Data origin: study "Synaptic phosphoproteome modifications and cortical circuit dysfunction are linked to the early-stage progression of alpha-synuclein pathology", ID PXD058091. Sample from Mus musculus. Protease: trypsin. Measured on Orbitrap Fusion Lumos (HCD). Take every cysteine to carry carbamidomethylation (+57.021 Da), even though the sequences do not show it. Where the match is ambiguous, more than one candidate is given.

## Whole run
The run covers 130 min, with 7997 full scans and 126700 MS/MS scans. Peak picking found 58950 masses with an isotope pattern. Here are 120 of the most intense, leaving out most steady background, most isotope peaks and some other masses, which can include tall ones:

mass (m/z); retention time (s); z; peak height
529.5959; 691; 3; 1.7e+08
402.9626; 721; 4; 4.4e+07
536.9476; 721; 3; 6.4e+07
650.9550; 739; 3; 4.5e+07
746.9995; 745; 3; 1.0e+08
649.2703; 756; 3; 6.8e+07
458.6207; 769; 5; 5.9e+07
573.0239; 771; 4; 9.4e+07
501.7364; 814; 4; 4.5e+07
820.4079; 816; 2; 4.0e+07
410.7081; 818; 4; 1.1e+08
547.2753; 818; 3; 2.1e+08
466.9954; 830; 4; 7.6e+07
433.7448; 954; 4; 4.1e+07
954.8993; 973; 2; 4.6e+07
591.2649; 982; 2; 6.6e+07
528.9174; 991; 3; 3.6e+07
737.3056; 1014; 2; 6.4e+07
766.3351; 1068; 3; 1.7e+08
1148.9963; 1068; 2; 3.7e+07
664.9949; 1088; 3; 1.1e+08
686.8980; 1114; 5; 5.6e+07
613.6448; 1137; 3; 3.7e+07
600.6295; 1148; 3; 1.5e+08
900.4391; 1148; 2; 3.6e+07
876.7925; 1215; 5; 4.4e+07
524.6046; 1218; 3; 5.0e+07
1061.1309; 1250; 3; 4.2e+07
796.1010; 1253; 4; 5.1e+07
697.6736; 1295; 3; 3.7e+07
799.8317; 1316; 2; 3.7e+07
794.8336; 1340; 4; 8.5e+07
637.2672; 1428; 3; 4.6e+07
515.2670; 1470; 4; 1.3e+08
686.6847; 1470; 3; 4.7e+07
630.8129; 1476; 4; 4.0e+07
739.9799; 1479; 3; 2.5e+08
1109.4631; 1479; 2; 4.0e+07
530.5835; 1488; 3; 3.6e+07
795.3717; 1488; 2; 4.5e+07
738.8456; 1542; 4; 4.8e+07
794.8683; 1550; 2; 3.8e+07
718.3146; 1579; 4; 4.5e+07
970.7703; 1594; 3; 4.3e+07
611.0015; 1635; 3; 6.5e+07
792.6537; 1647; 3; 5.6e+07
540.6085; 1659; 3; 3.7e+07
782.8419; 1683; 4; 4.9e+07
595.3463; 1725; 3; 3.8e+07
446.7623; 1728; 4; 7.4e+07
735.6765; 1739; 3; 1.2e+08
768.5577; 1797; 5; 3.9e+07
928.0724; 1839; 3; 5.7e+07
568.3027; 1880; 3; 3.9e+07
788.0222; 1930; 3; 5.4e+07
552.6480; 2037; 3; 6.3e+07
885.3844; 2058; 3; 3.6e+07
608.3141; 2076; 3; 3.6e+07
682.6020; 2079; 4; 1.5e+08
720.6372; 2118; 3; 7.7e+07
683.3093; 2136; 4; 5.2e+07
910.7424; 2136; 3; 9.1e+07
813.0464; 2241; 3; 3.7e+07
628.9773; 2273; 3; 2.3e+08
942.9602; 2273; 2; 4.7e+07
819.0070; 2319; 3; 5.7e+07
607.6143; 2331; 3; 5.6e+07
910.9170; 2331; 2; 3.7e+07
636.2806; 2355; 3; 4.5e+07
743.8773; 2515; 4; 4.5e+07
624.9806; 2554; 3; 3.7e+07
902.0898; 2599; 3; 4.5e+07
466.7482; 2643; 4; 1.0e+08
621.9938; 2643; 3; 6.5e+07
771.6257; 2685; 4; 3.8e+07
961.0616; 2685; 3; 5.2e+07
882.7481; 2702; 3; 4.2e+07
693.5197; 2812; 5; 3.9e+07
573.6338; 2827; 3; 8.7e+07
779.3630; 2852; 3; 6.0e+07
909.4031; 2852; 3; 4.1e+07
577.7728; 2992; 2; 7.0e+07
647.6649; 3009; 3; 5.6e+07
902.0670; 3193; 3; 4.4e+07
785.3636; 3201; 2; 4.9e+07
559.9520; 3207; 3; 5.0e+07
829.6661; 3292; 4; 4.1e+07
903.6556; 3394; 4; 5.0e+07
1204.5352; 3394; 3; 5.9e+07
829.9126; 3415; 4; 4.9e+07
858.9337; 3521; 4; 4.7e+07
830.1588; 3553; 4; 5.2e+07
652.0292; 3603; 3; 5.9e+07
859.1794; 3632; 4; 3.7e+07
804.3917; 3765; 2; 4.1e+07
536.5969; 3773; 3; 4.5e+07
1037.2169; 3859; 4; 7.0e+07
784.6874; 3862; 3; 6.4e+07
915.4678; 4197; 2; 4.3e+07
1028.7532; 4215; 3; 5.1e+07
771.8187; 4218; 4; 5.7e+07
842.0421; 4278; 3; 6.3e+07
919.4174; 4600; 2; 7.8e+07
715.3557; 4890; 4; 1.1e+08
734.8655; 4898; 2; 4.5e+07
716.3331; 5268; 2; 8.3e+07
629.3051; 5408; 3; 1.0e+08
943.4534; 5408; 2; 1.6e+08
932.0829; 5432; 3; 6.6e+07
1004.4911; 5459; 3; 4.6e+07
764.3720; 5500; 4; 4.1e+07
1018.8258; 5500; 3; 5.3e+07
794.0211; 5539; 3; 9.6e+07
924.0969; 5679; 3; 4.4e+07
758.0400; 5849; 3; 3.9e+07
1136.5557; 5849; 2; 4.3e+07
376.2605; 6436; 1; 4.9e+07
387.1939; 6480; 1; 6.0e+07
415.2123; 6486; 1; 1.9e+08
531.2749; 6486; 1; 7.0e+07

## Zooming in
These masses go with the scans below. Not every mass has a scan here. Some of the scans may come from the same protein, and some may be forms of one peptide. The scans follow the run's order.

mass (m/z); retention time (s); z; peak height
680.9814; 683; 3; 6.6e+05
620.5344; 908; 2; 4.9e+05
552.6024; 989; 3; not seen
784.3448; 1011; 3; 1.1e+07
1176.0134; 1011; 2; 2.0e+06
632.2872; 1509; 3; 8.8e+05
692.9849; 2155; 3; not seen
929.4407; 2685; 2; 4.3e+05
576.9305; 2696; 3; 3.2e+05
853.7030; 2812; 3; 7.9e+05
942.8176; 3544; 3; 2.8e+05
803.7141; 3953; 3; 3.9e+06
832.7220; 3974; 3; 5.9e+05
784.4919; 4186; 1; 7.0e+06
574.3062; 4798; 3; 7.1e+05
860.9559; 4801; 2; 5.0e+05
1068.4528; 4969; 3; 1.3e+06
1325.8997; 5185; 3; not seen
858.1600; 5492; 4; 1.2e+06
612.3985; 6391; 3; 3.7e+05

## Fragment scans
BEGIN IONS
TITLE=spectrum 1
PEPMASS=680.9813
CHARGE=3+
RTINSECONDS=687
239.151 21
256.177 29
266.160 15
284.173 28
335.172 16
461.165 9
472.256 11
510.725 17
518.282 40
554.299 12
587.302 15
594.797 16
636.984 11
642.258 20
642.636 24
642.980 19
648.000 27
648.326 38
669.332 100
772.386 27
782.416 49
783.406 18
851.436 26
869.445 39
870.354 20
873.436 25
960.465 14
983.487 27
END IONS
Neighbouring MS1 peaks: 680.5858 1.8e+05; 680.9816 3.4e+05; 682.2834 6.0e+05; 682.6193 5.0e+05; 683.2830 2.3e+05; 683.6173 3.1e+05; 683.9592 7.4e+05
Best candidate: VRPNSDLSNSTGQS[Phospho]PHHK
Estimated confidence: 98%
Also possible: none
Protein: MAP/microtubule affinity-regulating kinase 3 (Mark3, Q03141)
Fragment ions: b(6) at 669.33, b(7) at 782.42, y(4) at 518.28, b(8) at 869.45, p-H3PO4^3 at 648.33, b(2) at 256.18, y(2) at 284.17, b(9) at 983.49, y(7)-H3PO4 at 772.39, b(8)-H2O at 851.44, y(8)-H3PO4 at 873.44, b(2)-NH3 at 239.15, y(7) at 870.35, b(6)^2 at 335.17, y(5)-H3PO4 at 587.30, y(2)-H2O at 266.16, y(9)-H3PO4 at 960.47, b(5) at 554.30

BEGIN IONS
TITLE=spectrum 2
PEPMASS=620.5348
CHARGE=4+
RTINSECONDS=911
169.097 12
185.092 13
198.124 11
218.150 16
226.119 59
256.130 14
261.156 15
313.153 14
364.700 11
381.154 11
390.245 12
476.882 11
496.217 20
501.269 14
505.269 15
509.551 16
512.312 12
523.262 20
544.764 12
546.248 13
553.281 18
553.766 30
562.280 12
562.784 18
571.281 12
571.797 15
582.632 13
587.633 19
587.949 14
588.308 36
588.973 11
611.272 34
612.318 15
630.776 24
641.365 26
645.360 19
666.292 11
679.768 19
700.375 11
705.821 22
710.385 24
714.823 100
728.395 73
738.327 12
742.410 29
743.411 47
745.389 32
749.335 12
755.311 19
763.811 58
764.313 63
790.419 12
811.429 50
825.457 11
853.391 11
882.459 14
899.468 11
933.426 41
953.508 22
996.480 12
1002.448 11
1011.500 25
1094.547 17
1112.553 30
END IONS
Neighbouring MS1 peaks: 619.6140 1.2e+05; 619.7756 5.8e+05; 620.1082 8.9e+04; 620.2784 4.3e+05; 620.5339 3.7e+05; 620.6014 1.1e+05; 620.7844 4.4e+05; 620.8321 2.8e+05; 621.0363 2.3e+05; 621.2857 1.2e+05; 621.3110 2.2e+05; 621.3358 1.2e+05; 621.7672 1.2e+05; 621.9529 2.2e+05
Best candidate: KLAAGAESPQPASGNS[Phospho]PSEDDRSK
Estimated confidence: 90%
Also possible: KLAAGAESPQPAS[Phospho]GNSPSEDDRSK, 10%
Protein: Protein kinase C epsilon type (Prkce, P16054)
Fragment ions under the best match: y(14)-H3PO4^2 at 714.82, b(8) at 728.40, y(14)^2 13C at 764.31, y(14)^2 at 763.81, y(8) at 933.43, b(7) at 641.37, b(8)-H2O at 710.39, y(12)-H3PO4^2 at 630.78, b(10) at 953.51, y(12)^2 at 679.77, y(14)-NH3^2 at 755.31, y(14)^3 at 509.55, y(4) at 505.27, int SPQ at 313.15, int PAS at 256.13, y(3) at 390.25, y(6) at 749.34, y(4)^3 at 169.10, b(6) at 512.31, y(9)-H3PO4 at 1002.45, b(8)^2 at 364.70, y(13)-H3PO4^2 at 666.29, b(9) at 825.46
Probably co-isolated: KTEAPAAAGPEAK, 2+, precursor 620.83. Ions: y(2) at 218.15, y(5) at 501.27, y(9) at 811.43, b(12) at 1094.55, y(12) at 1112.55

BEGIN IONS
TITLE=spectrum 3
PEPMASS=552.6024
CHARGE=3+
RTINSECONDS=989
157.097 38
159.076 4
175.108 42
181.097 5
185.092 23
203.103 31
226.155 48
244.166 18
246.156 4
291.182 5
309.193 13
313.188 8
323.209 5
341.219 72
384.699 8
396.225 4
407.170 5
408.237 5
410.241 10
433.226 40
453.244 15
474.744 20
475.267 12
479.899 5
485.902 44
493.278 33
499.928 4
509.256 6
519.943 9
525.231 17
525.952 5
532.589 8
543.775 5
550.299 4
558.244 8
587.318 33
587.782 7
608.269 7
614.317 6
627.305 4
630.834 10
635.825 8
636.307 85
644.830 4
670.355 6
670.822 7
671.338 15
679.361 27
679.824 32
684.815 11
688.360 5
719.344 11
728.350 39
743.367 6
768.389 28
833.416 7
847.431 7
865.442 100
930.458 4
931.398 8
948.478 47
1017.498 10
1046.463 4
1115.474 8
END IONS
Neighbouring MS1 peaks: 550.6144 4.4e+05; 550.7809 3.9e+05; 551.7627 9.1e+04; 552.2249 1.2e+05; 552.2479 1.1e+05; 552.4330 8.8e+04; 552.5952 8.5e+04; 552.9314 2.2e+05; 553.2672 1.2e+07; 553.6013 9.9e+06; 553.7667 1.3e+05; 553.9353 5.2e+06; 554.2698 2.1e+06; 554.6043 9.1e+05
Best candidate: DLRYCTKHYNTGK
Estimated confidence: 90%
Also possible: none
Protein: Glycine receptor subunit alpha-1 (Glra1, Q64018) (or a close relative)
Fragment ions: y(8) at 948.48, y(8)^2 at 474.74, y(6) at 719.34, y(7) at 847.43, y(8)-H2O at 930.46

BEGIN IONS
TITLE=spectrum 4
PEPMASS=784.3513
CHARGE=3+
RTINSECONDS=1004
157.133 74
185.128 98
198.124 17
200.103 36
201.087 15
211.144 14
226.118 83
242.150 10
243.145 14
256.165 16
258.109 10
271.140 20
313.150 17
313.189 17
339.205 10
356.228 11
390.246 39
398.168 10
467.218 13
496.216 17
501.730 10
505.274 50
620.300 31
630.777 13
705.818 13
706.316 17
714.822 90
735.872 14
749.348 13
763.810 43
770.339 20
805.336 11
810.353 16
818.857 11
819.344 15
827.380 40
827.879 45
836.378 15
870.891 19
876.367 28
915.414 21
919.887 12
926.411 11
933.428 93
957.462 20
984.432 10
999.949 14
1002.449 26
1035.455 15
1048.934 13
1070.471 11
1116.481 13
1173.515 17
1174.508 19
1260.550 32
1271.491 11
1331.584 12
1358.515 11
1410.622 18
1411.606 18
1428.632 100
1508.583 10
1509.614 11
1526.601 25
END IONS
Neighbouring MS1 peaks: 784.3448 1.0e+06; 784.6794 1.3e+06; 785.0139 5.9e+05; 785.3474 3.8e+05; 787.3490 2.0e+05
Compared with scan 2, the neutral mass is about 128.08 Da lighter. Recurring here: scan 2's y(3), y(4), y(6), y(8) and y(14)^2.
Best candidate: LAAGAESPQPASGNS[Phospho]PSEDDRSK
Estimated confidence: 90%
Also possible: none
Protein: Protein kinase C epsilon type (Prkce, P16054)
Fragment ions: y(14)-H3PO4 at 1428.63, b(2) at 185.13, y(8) at 933.43, y(14)-H3PO4^2 at 714.82, int PQ at 226.12, a(2) at 157.13, y(4) at 505.27, y(16)-H3PO4^2 13C at 827.88, y(14)^2 at 763.81, y(16)-H3PO4^2 at 827.38, y(3) at 390.25, int AAG at 200.10, y(12)-H3PO4 at 1260.55, y(5) at 620.30, y(16)^2 at 876.37, y(9)-H3PO4 at 1002.45, y(14) at 1526.60, y(8)-H2O at 915.41, int AAGA at 271.14, y(17)-H3PO4^2 at 870.89, y(11)-H3PO4 13C at 1174.51, y(11)-H3PO4 at 1173.52, int SPQ at 313.15, int PQ-CO at 198.12, b(4) at 313.19, b(3) at 256.17, int AE at 201.09, y(7)-NH3 at 819.34, y(7) at 836.38, y(8)^2 at 467.22, y(12)-H3PO4^2 at 630.78, y(6) at 749.35, y(13)-H3PO4 at 1331.58, y(17)^2 at 919.89, y(11) at 1271.49, y(12) at 1358.52, y(22)-H3PO4^2 at 1070.47, y(9)-H3PO4^2 at 501.73, int GAE at 258.11

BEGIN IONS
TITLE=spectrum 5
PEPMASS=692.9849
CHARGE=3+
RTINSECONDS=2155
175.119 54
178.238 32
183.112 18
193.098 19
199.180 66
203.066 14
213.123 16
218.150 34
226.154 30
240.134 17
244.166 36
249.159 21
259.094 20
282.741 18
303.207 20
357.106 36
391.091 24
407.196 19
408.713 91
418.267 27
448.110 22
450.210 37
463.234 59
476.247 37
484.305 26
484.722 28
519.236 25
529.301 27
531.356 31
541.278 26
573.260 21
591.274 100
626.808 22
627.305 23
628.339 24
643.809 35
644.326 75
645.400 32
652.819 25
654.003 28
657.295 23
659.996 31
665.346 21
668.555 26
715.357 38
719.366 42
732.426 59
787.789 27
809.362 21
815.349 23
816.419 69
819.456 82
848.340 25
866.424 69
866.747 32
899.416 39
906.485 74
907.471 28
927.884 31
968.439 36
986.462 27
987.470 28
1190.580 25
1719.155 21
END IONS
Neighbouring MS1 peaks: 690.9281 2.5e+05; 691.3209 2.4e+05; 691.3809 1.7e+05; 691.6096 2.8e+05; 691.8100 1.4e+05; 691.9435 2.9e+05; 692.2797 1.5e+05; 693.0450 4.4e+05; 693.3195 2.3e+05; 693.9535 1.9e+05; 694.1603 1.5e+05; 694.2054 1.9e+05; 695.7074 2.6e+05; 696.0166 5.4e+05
Best candidate: KSAELDAS[Phospho]DSSSSSNLSLAK
Estimated confidence: 85%
Also possible: KSAELDASDS[Phospho]SSSSNLSLAK, 10%
Protein: MAP/microtubule affinity-regulating kinase 3 (Mark3, Q03141)
Fragment ions under the best match: y(8) at 819.46, b(6) at 644.33, y(9) at 906.49, y(7) at 732.43, b(9)-H3PO4 at 899.42, b(7) at 715.36, b(9)-H3PO4^2 at 450.21, y(2) at 218.15, y(6) at 645.40, y(5) at 531.36, b(10)-H3PO4 13C at 987.47, b(5) at 529.30, y(4) at 418.27, b(10)-H3PO4 at 986.46, b(6)-NH3 at 627.31

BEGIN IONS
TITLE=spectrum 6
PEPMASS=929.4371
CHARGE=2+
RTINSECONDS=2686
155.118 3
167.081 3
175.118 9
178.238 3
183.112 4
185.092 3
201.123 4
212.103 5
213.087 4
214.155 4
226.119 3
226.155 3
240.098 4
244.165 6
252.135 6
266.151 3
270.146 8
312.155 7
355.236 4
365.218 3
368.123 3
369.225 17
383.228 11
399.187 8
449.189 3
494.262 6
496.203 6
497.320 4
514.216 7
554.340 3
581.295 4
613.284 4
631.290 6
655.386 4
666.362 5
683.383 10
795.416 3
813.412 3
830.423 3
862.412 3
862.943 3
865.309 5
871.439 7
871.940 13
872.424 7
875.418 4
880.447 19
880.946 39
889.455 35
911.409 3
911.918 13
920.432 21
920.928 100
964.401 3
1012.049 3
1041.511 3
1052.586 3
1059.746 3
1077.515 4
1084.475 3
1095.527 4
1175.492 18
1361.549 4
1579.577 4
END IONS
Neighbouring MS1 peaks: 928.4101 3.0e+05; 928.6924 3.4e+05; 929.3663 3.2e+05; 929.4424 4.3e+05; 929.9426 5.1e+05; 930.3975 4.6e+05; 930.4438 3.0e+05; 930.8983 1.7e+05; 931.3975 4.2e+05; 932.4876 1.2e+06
Best candidate: QLVRGEPNVSYICS[Phospho]R
Estimated confidence: 35%
Also possible: QLVRGEPNVS[Phospho]YICSR, 30%; QLVRGEPNVSY[Phospho]ICSR, 25%
Protein: Glycogen synthase kinase-3 beta (Gsk3b, Q9WV60) (or a close relative)
Fragment ions under the best match: p-NH3^2 at 920.93, p-H3PO4^2 13C at 880.95, p-H2O^2 at 920.43, p-H3PO4^2 at 880.45, y(9) at 1175.49, b(6) at 683.38, y(1) at 175.12, b(6)-NH3 at 666.36, y(11) at 1361.55, b(4) at 497.32, a(2) at 214.16, a(6) at 655.39, y(9)-H3PO4 at 1077.52, y(7) at 964.40, b(5) at 554.34

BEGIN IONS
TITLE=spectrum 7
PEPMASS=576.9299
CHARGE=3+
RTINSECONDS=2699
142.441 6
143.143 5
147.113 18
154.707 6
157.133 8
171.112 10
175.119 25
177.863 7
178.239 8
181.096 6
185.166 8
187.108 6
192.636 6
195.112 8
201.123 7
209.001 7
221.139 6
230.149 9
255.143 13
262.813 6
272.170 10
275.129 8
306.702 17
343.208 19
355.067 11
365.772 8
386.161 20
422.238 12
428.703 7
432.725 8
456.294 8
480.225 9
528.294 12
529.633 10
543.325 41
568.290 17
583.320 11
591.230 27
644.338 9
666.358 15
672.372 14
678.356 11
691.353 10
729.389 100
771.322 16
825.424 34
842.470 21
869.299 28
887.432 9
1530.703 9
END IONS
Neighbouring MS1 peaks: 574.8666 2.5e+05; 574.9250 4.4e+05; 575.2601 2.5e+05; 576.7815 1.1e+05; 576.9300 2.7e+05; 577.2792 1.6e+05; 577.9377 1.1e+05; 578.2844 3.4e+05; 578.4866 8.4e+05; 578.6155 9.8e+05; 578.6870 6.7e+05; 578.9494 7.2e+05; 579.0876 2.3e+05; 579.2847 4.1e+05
Best candidate: TRS[Phospho]PS[Phospho]PTLGESLAPR
Estimated confidence: 75%
Also possible: T[Phospho]RSPS[Phospho]PTLGESLAPR, 10%; T[Phospho]RS[Phospho]PSPTLGESLAPR, 10%
Protein: Pleckstrin homology-like domain family B member 1 (Phldb1, Q6PDH0)
Fragment ions under the best match: y(7) at 729.39, y(5) at 543.33, b(7)-H2O at 869.30, b(5)-H3PO4 at 591.23, y(1) at 175.12, y(8) at 842.47, y(3) at 343.21, y(6) at 672.37, y(2)-NH3 at 255.14, y(2) at 272.17, int LG at 171.11, b(9)-H3PO4^2 at 480.23, y(4) at 456.29, int SL at 201.12

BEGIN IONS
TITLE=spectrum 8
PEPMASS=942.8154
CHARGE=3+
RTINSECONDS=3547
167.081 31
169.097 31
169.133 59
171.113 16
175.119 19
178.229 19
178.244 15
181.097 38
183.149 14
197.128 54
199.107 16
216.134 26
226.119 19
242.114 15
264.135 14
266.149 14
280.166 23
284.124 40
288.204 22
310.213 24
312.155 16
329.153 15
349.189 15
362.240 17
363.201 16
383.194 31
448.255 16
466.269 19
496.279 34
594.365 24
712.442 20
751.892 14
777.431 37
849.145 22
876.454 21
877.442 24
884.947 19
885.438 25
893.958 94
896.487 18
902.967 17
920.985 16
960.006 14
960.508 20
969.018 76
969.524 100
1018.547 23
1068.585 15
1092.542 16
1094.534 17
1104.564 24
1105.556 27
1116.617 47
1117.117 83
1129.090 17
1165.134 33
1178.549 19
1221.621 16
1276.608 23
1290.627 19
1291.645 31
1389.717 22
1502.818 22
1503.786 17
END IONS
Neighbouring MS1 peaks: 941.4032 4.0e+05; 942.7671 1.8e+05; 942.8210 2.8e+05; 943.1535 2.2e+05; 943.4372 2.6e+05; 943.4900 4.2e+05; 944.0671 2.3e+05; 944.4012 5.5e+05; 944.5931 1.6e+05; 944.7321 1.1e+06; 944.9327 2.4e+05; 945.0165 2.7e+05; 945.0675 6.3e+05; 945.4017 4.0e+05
Best candidate: TSAAS[Phospho]PPVVPSAEQPRPIVEEELSKK
Estimated confidence: 30%
Also possible: T[Phospho]SAASPPVVPSAEQPRPIVEEELSKK, 15%; TS[Phospho]AASPPVVPSAEQPRPIVEEELSKK, 15%
Protein: Protein phosphatase inhibitor 2 (Ppp1r2, Q9DCL8), if the peptide is right
Fragment ions under the best match: y(17)^2 13C at 969.52, y(20)^2 13C at 1117.12, y(17)^2 at 969.02, y(20)^2 at 1116.62, y(21)^2 at 1165.13, b(24)^2 at 1276.61, y(18)^2 at 1018.55, y(17)-NH3^2 at 960.51, y(3) at 362.24, b(3)-H2O at 242.11, y(17)-H2O^2 at 960.01

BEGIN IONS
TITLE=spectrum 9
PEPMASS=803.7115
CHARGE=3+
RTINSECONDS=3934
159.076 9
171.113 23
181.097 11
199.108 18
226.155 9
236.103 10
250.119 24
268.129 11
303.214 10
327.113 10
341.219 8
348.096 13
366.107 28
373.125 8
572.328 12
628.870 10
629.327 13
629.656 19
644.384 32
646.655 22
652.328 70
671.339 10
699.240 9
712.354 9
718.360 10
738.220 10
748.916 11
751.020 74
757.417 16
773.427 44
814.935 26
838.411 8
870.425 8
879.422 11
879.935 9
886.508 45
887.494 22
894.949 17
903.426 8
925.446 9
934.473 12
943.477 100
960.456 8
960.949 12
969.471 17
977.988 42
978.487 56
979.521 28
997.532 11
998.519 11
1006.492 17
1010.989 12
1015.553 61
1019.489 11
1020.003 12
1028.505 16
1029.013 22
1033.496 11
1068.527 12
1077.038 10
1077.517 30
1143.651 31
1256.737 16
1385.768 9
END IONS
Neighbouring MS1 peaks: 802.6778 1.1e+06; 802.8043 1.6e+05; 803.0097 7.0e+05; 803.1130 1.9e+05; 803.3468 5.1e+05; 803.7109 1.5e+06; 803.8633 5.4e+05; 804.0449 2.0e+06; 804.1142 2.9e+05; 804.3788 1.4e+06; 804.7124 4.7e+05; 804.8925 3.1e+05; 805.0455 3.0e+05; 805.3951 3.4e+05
Best candidate: SAPTS[Phospho]PCDQELKELENNIRK
Estimated confidence: 98%
Also possible: none
Protein: Protein kinase C epsilon type (Prkce, P16054)
Fragment ions: y(15)^2 at 943.48, y(18)^3 at 751.02, y(8) at 1015.55, y(16)-H3PO4^2 13C at 978.49, y(7) at 886.51, y(6) at 773.43, y(16)-H3PO4^2 at 977.99, y(5) at 644.38, y(9) at 1143.65, int PTS[Phospho] at 366.11, y(13)^2 at 814.94, int PT-CO at 171.11, y(17)-H3PO4^2 13C at 1029.01, int PT at 199.11, y(14)^2 at 894.95, y(17)-H3PO4^2 at 1028.51, y(12)^2 at 757.42, y(10) at 1256.74, int PTS[Phospho]-H2O at 348.10, y(15)-H2O^2 at 934.47, y(9)^2 at 572.33, int PT-H2O at 181.10, y(8)-NH3 at 998.52, y(18)-H3PO4^2 at 1077.04, int PTS[Phospho]PCD at 738.22, y(10)^2 at 628.87, y(2) at 303.21, b(2) at 159.08, y(11) at 1385.77

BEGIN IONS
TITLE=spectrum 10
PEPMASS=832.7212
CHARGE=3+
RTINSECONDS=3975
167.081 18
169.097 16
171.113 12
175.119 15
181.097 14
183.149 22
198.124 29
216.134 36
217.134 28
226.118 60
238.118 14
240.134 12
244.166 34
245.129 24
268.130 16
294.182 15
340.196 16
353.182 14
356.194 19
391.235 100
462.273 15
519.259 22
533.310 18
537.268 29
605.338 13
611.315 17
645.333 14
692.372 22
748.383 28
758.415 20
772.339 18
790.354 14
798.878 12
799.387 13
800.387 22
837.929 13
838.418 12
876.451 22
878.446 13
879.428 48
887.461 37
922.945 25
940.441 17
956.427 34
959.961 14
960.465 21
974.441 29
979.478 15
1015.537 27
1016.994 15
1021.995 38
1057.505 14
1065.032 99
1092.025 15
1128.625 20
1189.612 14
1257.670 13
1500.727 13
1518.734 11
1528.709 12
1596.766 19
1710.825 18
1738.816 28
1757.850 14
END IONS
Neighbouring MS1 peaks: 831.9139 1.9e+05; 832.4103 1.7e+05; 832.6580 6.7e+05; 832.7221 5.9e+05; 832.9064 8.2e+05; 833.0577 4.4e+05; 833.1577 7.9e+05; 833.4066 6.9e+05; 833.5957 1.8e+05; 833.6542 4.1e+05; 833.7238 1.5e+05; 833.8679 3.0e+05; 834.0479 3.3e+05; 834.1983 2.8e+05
Best candidate: SKS[Phospho]APTSPCDQELKELENNIR
Estimated confidence: 95%
Also possible: none
Protein: Protein kinase C epsilon type (Prkce, P16054)
Fragment ions: y(14)^2 at 879.43, y(17)^2 at 1022.00, y(7) at 887.46, b(2) at 216.13, b(2)-H2O at 198.12, y(15)^2 at 922.95, y(6) at 758.42, b(4)-H3PO4 at 356.19, y(19)-H3PO4^2 at 1092.03, y(1) at 175.12, y(5) at 645.33, y(18)^2 at 1057.51, y(14) at 1757.85, y(10) at 1257.67

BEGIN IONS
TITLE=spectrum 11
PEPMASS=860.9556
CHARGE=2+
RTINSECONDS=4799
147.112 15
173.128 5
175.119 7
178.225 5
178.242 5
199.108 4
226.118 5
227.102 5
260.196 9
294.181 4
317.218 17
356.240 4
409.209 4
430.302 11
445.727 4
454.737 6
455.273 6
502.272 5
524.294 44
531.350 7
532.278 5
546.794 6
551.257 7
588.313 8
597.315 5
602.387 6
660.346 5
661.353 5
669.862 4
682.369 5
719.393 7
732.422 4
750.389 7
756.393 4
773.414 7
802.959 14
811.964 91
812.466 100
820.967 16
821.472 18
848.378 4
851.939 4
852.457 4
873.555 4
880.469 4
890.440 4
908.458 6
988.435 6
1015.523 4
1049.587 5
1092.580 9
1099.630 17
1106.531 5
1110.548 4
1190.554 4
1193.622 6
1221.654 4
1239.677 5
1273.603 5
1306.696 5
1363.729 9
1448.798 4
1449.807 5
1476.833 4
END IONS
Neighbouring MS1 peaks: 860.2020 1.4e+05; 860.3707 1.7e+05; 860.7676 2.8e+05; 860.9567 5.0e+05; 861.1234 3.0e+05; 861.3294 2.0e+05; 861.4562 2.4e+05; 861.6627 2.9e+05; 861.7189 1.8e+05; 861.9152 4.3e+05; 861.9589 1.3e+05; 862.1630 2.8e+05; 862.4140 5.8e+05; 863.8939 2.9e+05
Best candidate: RNLAS[Phospho]PEGTLATLGLK
Estimated confidence: 99%
Also possible: none
Protein: DmX-like protein 2 (Dmxl2, Q8BPN8)
Fragment ions: p-H3PO4^2 13C at 812.47, p-H3PO4^2 at 811.96, b(5)-H3PO4 at 524.29, y(11) at 1099.63, y(3) at 317.22, y(1) at 147.11, y(4) at 430.30, b(14)-H3PO4 at 1363.73, b(11)-H3PO4 at 1092.58, y(2) at 260.20, y(5) at 531.35, b(7)-H3PO4 at 750.39, b(10)-H2O^2 at 551.26, b(4) at 455.27, b(11)-H3PO4^2 at 546.79, y(6) at 602.39, b(12)-H3PO4 at 1193.62, b(9)-H3PO4 at 908.46, b(9)-H3PO4^2 at 454.74, b(12)-H3PO4^2 at 597.32, int PE at 227.10, b(12)-H2O at 1273.60, b(14)-H3PO4^2 at 682.37, int PE-CO at 199.11, a(3) at 356.24, b(11) at 1190.55

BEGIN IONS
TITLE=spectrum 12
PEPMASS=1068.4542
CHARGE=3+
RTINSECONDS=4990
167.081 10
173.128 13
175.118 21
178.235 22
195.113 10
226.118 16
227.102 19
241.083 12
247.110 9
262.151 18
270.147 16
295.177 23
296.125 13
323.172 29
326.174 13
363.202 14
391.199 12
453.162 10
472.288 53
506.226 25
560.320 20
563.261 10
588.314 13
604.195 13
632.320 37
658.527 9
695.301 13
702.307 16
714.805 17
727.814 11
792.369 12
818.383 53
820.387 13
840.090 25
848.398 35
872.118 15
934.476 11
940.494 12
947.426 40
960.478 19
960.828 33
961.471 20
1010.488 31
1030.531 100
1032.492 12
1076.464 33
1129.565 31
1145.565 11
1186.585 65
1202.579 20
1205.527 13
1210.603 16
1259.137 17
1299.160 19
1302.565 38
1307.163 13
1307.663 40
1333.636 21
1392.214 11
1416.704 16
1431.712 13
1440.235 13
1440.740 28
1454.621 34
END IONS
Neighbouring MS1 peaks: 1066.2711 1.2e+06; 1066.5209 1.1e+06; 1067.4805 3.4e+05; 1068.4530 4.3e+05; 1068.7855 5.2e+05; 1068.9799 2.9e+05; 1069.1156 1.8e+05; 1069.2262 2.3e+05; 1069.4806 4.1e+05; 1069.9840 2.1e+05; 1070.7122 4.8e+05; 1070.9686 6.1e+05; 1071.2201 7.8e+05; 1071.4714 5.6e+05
Best candidate: ISS[Phospho]ESFSSLSSDYLETSPEEEGECPLSR with an M+1 precursor
Estimated confidence: 15%
Also possible: IS[Phospho]SESFSSLSSDYLETSPEEEGECPLSR with an M+1 precursor, 15%; ISSES[Phospho]FSSLSSDYLETSPEEEGECPLSR with an M+1 precursor, 15%; ISSESFS[Phospho]SLSSDYLETSPEEEGECPLSR with an M+1 precursor, 10%
Protein: Guanylate cyclase soluble subunit alpha-2 (Gucy1a2, F8VQK3), if the peptide is right
Fragment ions under the best match: y(7) at 818.38, y(4) at 472.29, y(8) at 947.43, y(11) at 1302.57, y(5) at 632.32, y(9) at 1076.46, y(1) at 175.12, y(2) at 262.15, b(3)-H3PO4 at 270.15, y(12)^2 at 695.30, a(2) at 173.13, int SSDY at 453.16

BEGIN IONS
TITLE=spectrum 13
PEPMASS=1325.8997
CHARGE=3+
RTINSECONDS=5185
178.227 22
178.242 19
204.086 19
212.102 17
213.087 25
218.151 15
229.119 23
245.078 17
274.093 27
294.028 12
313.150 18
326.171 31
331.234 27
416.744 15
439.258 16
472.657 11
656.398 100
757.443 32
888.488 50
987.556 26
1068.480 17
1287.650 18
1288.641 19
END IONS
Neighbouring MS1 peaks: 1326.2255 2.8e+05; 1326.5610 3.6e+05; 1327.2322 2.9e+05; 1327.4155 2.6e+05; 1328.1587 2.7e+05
Best candidate: IDEPNT[Phospho]PYHNMIGDDEDAYSDSEGNEVMTPDILAK
Estimated confidence: 35%
Also possible: IDEPNTPYHNMIGDDEDAYS[Phospho]DSEGNEVMTPDILAK, 15%; IDEPNTPYHNMIGDDEDAYSDS[Phospho]EGNEVMTPDILAK, 10%
Protein: Protein phosphatase inhibitor 2 (Ppp1r2, Q9DCL8), if the peptide is right
Fragment ions under the best match: y(6) at 656.40, y(8) at 888.49, y(7) at 757.44, int PDI at 326.17, y(3) at 331.23, y(9) at 987.56, int PD at 213.09, b(2) at 229.12, y(12) at 1287.65, int DE at 245.08, int PN at 212.10, int PDIL at 439.26, y(2) at 218.15

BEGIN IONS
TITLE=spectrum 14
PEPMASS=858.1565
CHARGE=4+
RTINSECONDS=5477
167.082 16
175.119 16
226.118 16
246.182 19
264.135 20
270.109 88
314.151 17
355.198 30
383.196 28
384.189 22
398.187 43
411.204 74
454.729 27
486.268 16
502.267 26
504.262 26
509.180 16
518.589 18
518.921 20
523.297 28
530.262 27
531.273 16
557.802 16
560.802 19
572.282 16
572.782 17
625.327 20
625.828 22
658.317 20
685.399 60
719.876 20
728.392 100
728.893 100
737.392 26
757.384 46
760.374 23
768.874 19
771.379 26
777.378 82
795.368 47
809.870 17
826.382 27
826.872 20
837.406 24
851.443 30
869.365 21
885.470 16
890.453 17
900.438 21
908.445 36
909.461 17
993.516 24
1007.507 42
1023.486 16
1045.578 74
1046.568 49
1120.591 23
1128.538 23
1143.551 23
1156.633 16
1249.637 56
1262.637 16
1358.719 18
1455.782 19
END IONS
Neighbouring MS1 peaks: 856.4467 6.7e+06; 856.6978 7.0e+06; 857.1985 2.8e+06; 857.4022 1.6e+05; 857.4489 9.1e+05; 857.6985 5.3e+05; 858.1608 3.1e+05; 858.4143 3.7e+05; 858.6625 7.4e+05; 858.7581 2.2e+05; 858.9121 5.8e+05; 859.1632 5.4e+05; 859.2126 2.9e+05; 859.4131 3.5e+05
Best candidate: GIKDDEHIVLEPGDLFPPFS[Phospho]PPPS[Phospho]PRGEVK
Estimated confidence: 90%
Also possible: none
Protein: Transmembrane protein 94 (Tmem94, Q7TSH8)
Fragment ions: int PGD at 270.11, y(14)-H3PO4^2 at 777.38, y(10)-H3PO4 at 1045.58, y(6) at 685.40, b(11) at 1249.64, b(7) at 795.37, b(7)^2 at 398.19, b(9) at 1007.51, b(8) at 908.45, int PGDL at 383.20, y(10)-H3PO4^2 at 523.30, int PGDLF at 530.26, b(8)^2 at 454.73, y(14)^2 at 826.38, b(9)^2 at 504.26, y(10) at 1143.55, b(10) at 1120.59, b(11)^2 13C at 625.83, b(6) at 658.32, b(11)^2 at 625.33, y(2) at 246.18, b(10)^2 at 560.80, y(10)^2 13C at 572.78, b(8)-H2O at 890.45, y(10)^2 at 572.28, int PPFS[Phospho] at 509.18

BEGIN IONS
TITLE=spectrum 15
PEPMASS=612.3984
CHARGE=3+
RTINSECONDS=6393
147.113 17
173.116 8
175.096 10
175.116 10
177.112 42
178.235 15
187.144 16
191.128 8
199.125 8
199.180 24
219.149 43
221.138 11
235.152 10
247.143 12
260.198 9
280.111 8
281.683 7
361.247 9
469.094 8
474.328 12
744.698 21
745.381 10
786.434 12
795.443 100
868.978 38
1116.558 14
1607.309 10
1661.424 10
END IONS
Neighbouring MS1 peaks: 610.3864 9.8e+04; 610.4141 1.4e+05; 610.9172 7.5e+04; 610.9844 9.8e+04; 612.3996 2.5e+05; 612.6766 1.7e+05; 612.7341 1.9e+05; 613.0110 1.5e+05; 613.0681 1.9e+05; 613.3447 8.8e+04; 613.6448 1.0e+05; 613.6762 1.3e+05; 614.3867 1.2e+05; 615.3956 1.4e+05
Best candidate: unassigned

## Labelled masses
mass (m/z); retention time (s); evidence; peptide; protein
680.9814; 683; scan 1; VRPNSDLSNSTGQS[Phospho]PHHK; Mark3
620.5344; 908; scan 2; KLAAGAESPQPASGNS[Phospho]PSEDDRSK (site uncertain); Prkce
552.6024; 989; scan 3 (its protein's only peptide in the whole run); DLRYCTKHYNTGK; Glra1 (or a close relative) (rests on one peptide)
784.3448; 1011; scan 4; LAAGAESPQPASGNS[Phospho]PSEDDRSK; Prkce
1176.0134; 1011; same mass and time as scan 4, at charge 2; LAAGAESPQPASGNS[Phospho]PSEDDRSK; Prkce
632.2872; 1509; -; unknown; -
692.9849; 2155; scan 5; KSAELDAS[Phospho]DSSSSSNLSLAK (site uncertain); Mark3
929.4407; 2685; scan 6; QLVRGEPNVSYICS[Phospho]R (site uncertain); Gsk3b (or a close relative)
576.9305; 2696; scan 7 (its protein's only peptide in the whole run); TRS[Phospho]PS[Phospho]PTLGESLAPR (site uncertain); Phldb1 (rests on one peptide)
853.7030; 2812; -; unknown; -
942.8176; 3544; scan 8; TSAAS[Phospho]PPVVPSAEQPRPIVEEELSKK (only a guess); Ppp1r2, if the peptide is right
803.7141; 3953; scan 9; SAPTS[Phospho]PCDQELKELENNIRK; Prkce
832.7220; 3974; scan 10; SKS[Phospho]APTSPCDQELKELENNIR; Prkce
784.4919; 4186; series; probably an ethoxylated polymer, one of a series 44.026 Da apart in neutral mass; -
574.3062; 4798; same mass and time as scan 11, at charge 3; RNLAS[Phospho]PEGTLATLGLK; Dmxl2
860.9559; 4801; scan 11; RNLAS[Phospho]PEGTLATLGLK; Dmxl2
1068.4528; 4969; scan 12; ISS[Phospho]ESFSSLSSDYLETSPEEEGECPLSR with an M+1 precursor (only a guess); Gucy1a2, if the peptide is right
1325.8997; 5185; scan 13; IDEPNT[Phospho]PYHNMIGDDEDAYSDSEGNEVMTPDILAK (only a guess); Ppp1r2, if the peptide is right
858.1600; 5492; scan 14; GIKDDEHIVLEPGDLFPPFS[Phospho]PPPS[Phospho]PRGEVK; Tmem94
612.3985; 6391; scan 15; unknown; -

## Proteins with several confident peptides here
- Scans 1 and 5: 2 peptides of MAP/microtubule affinity-regulating kinase 3 (Mark3, Q03141). These scans cover residues 367-404 of its 753 residues.
- Scans 2, 4, 9 and 10: 4 peptides of Protein kinase C epsilon type (Prkce, P16054). These scans cover residues 322-365 of its 737 residues.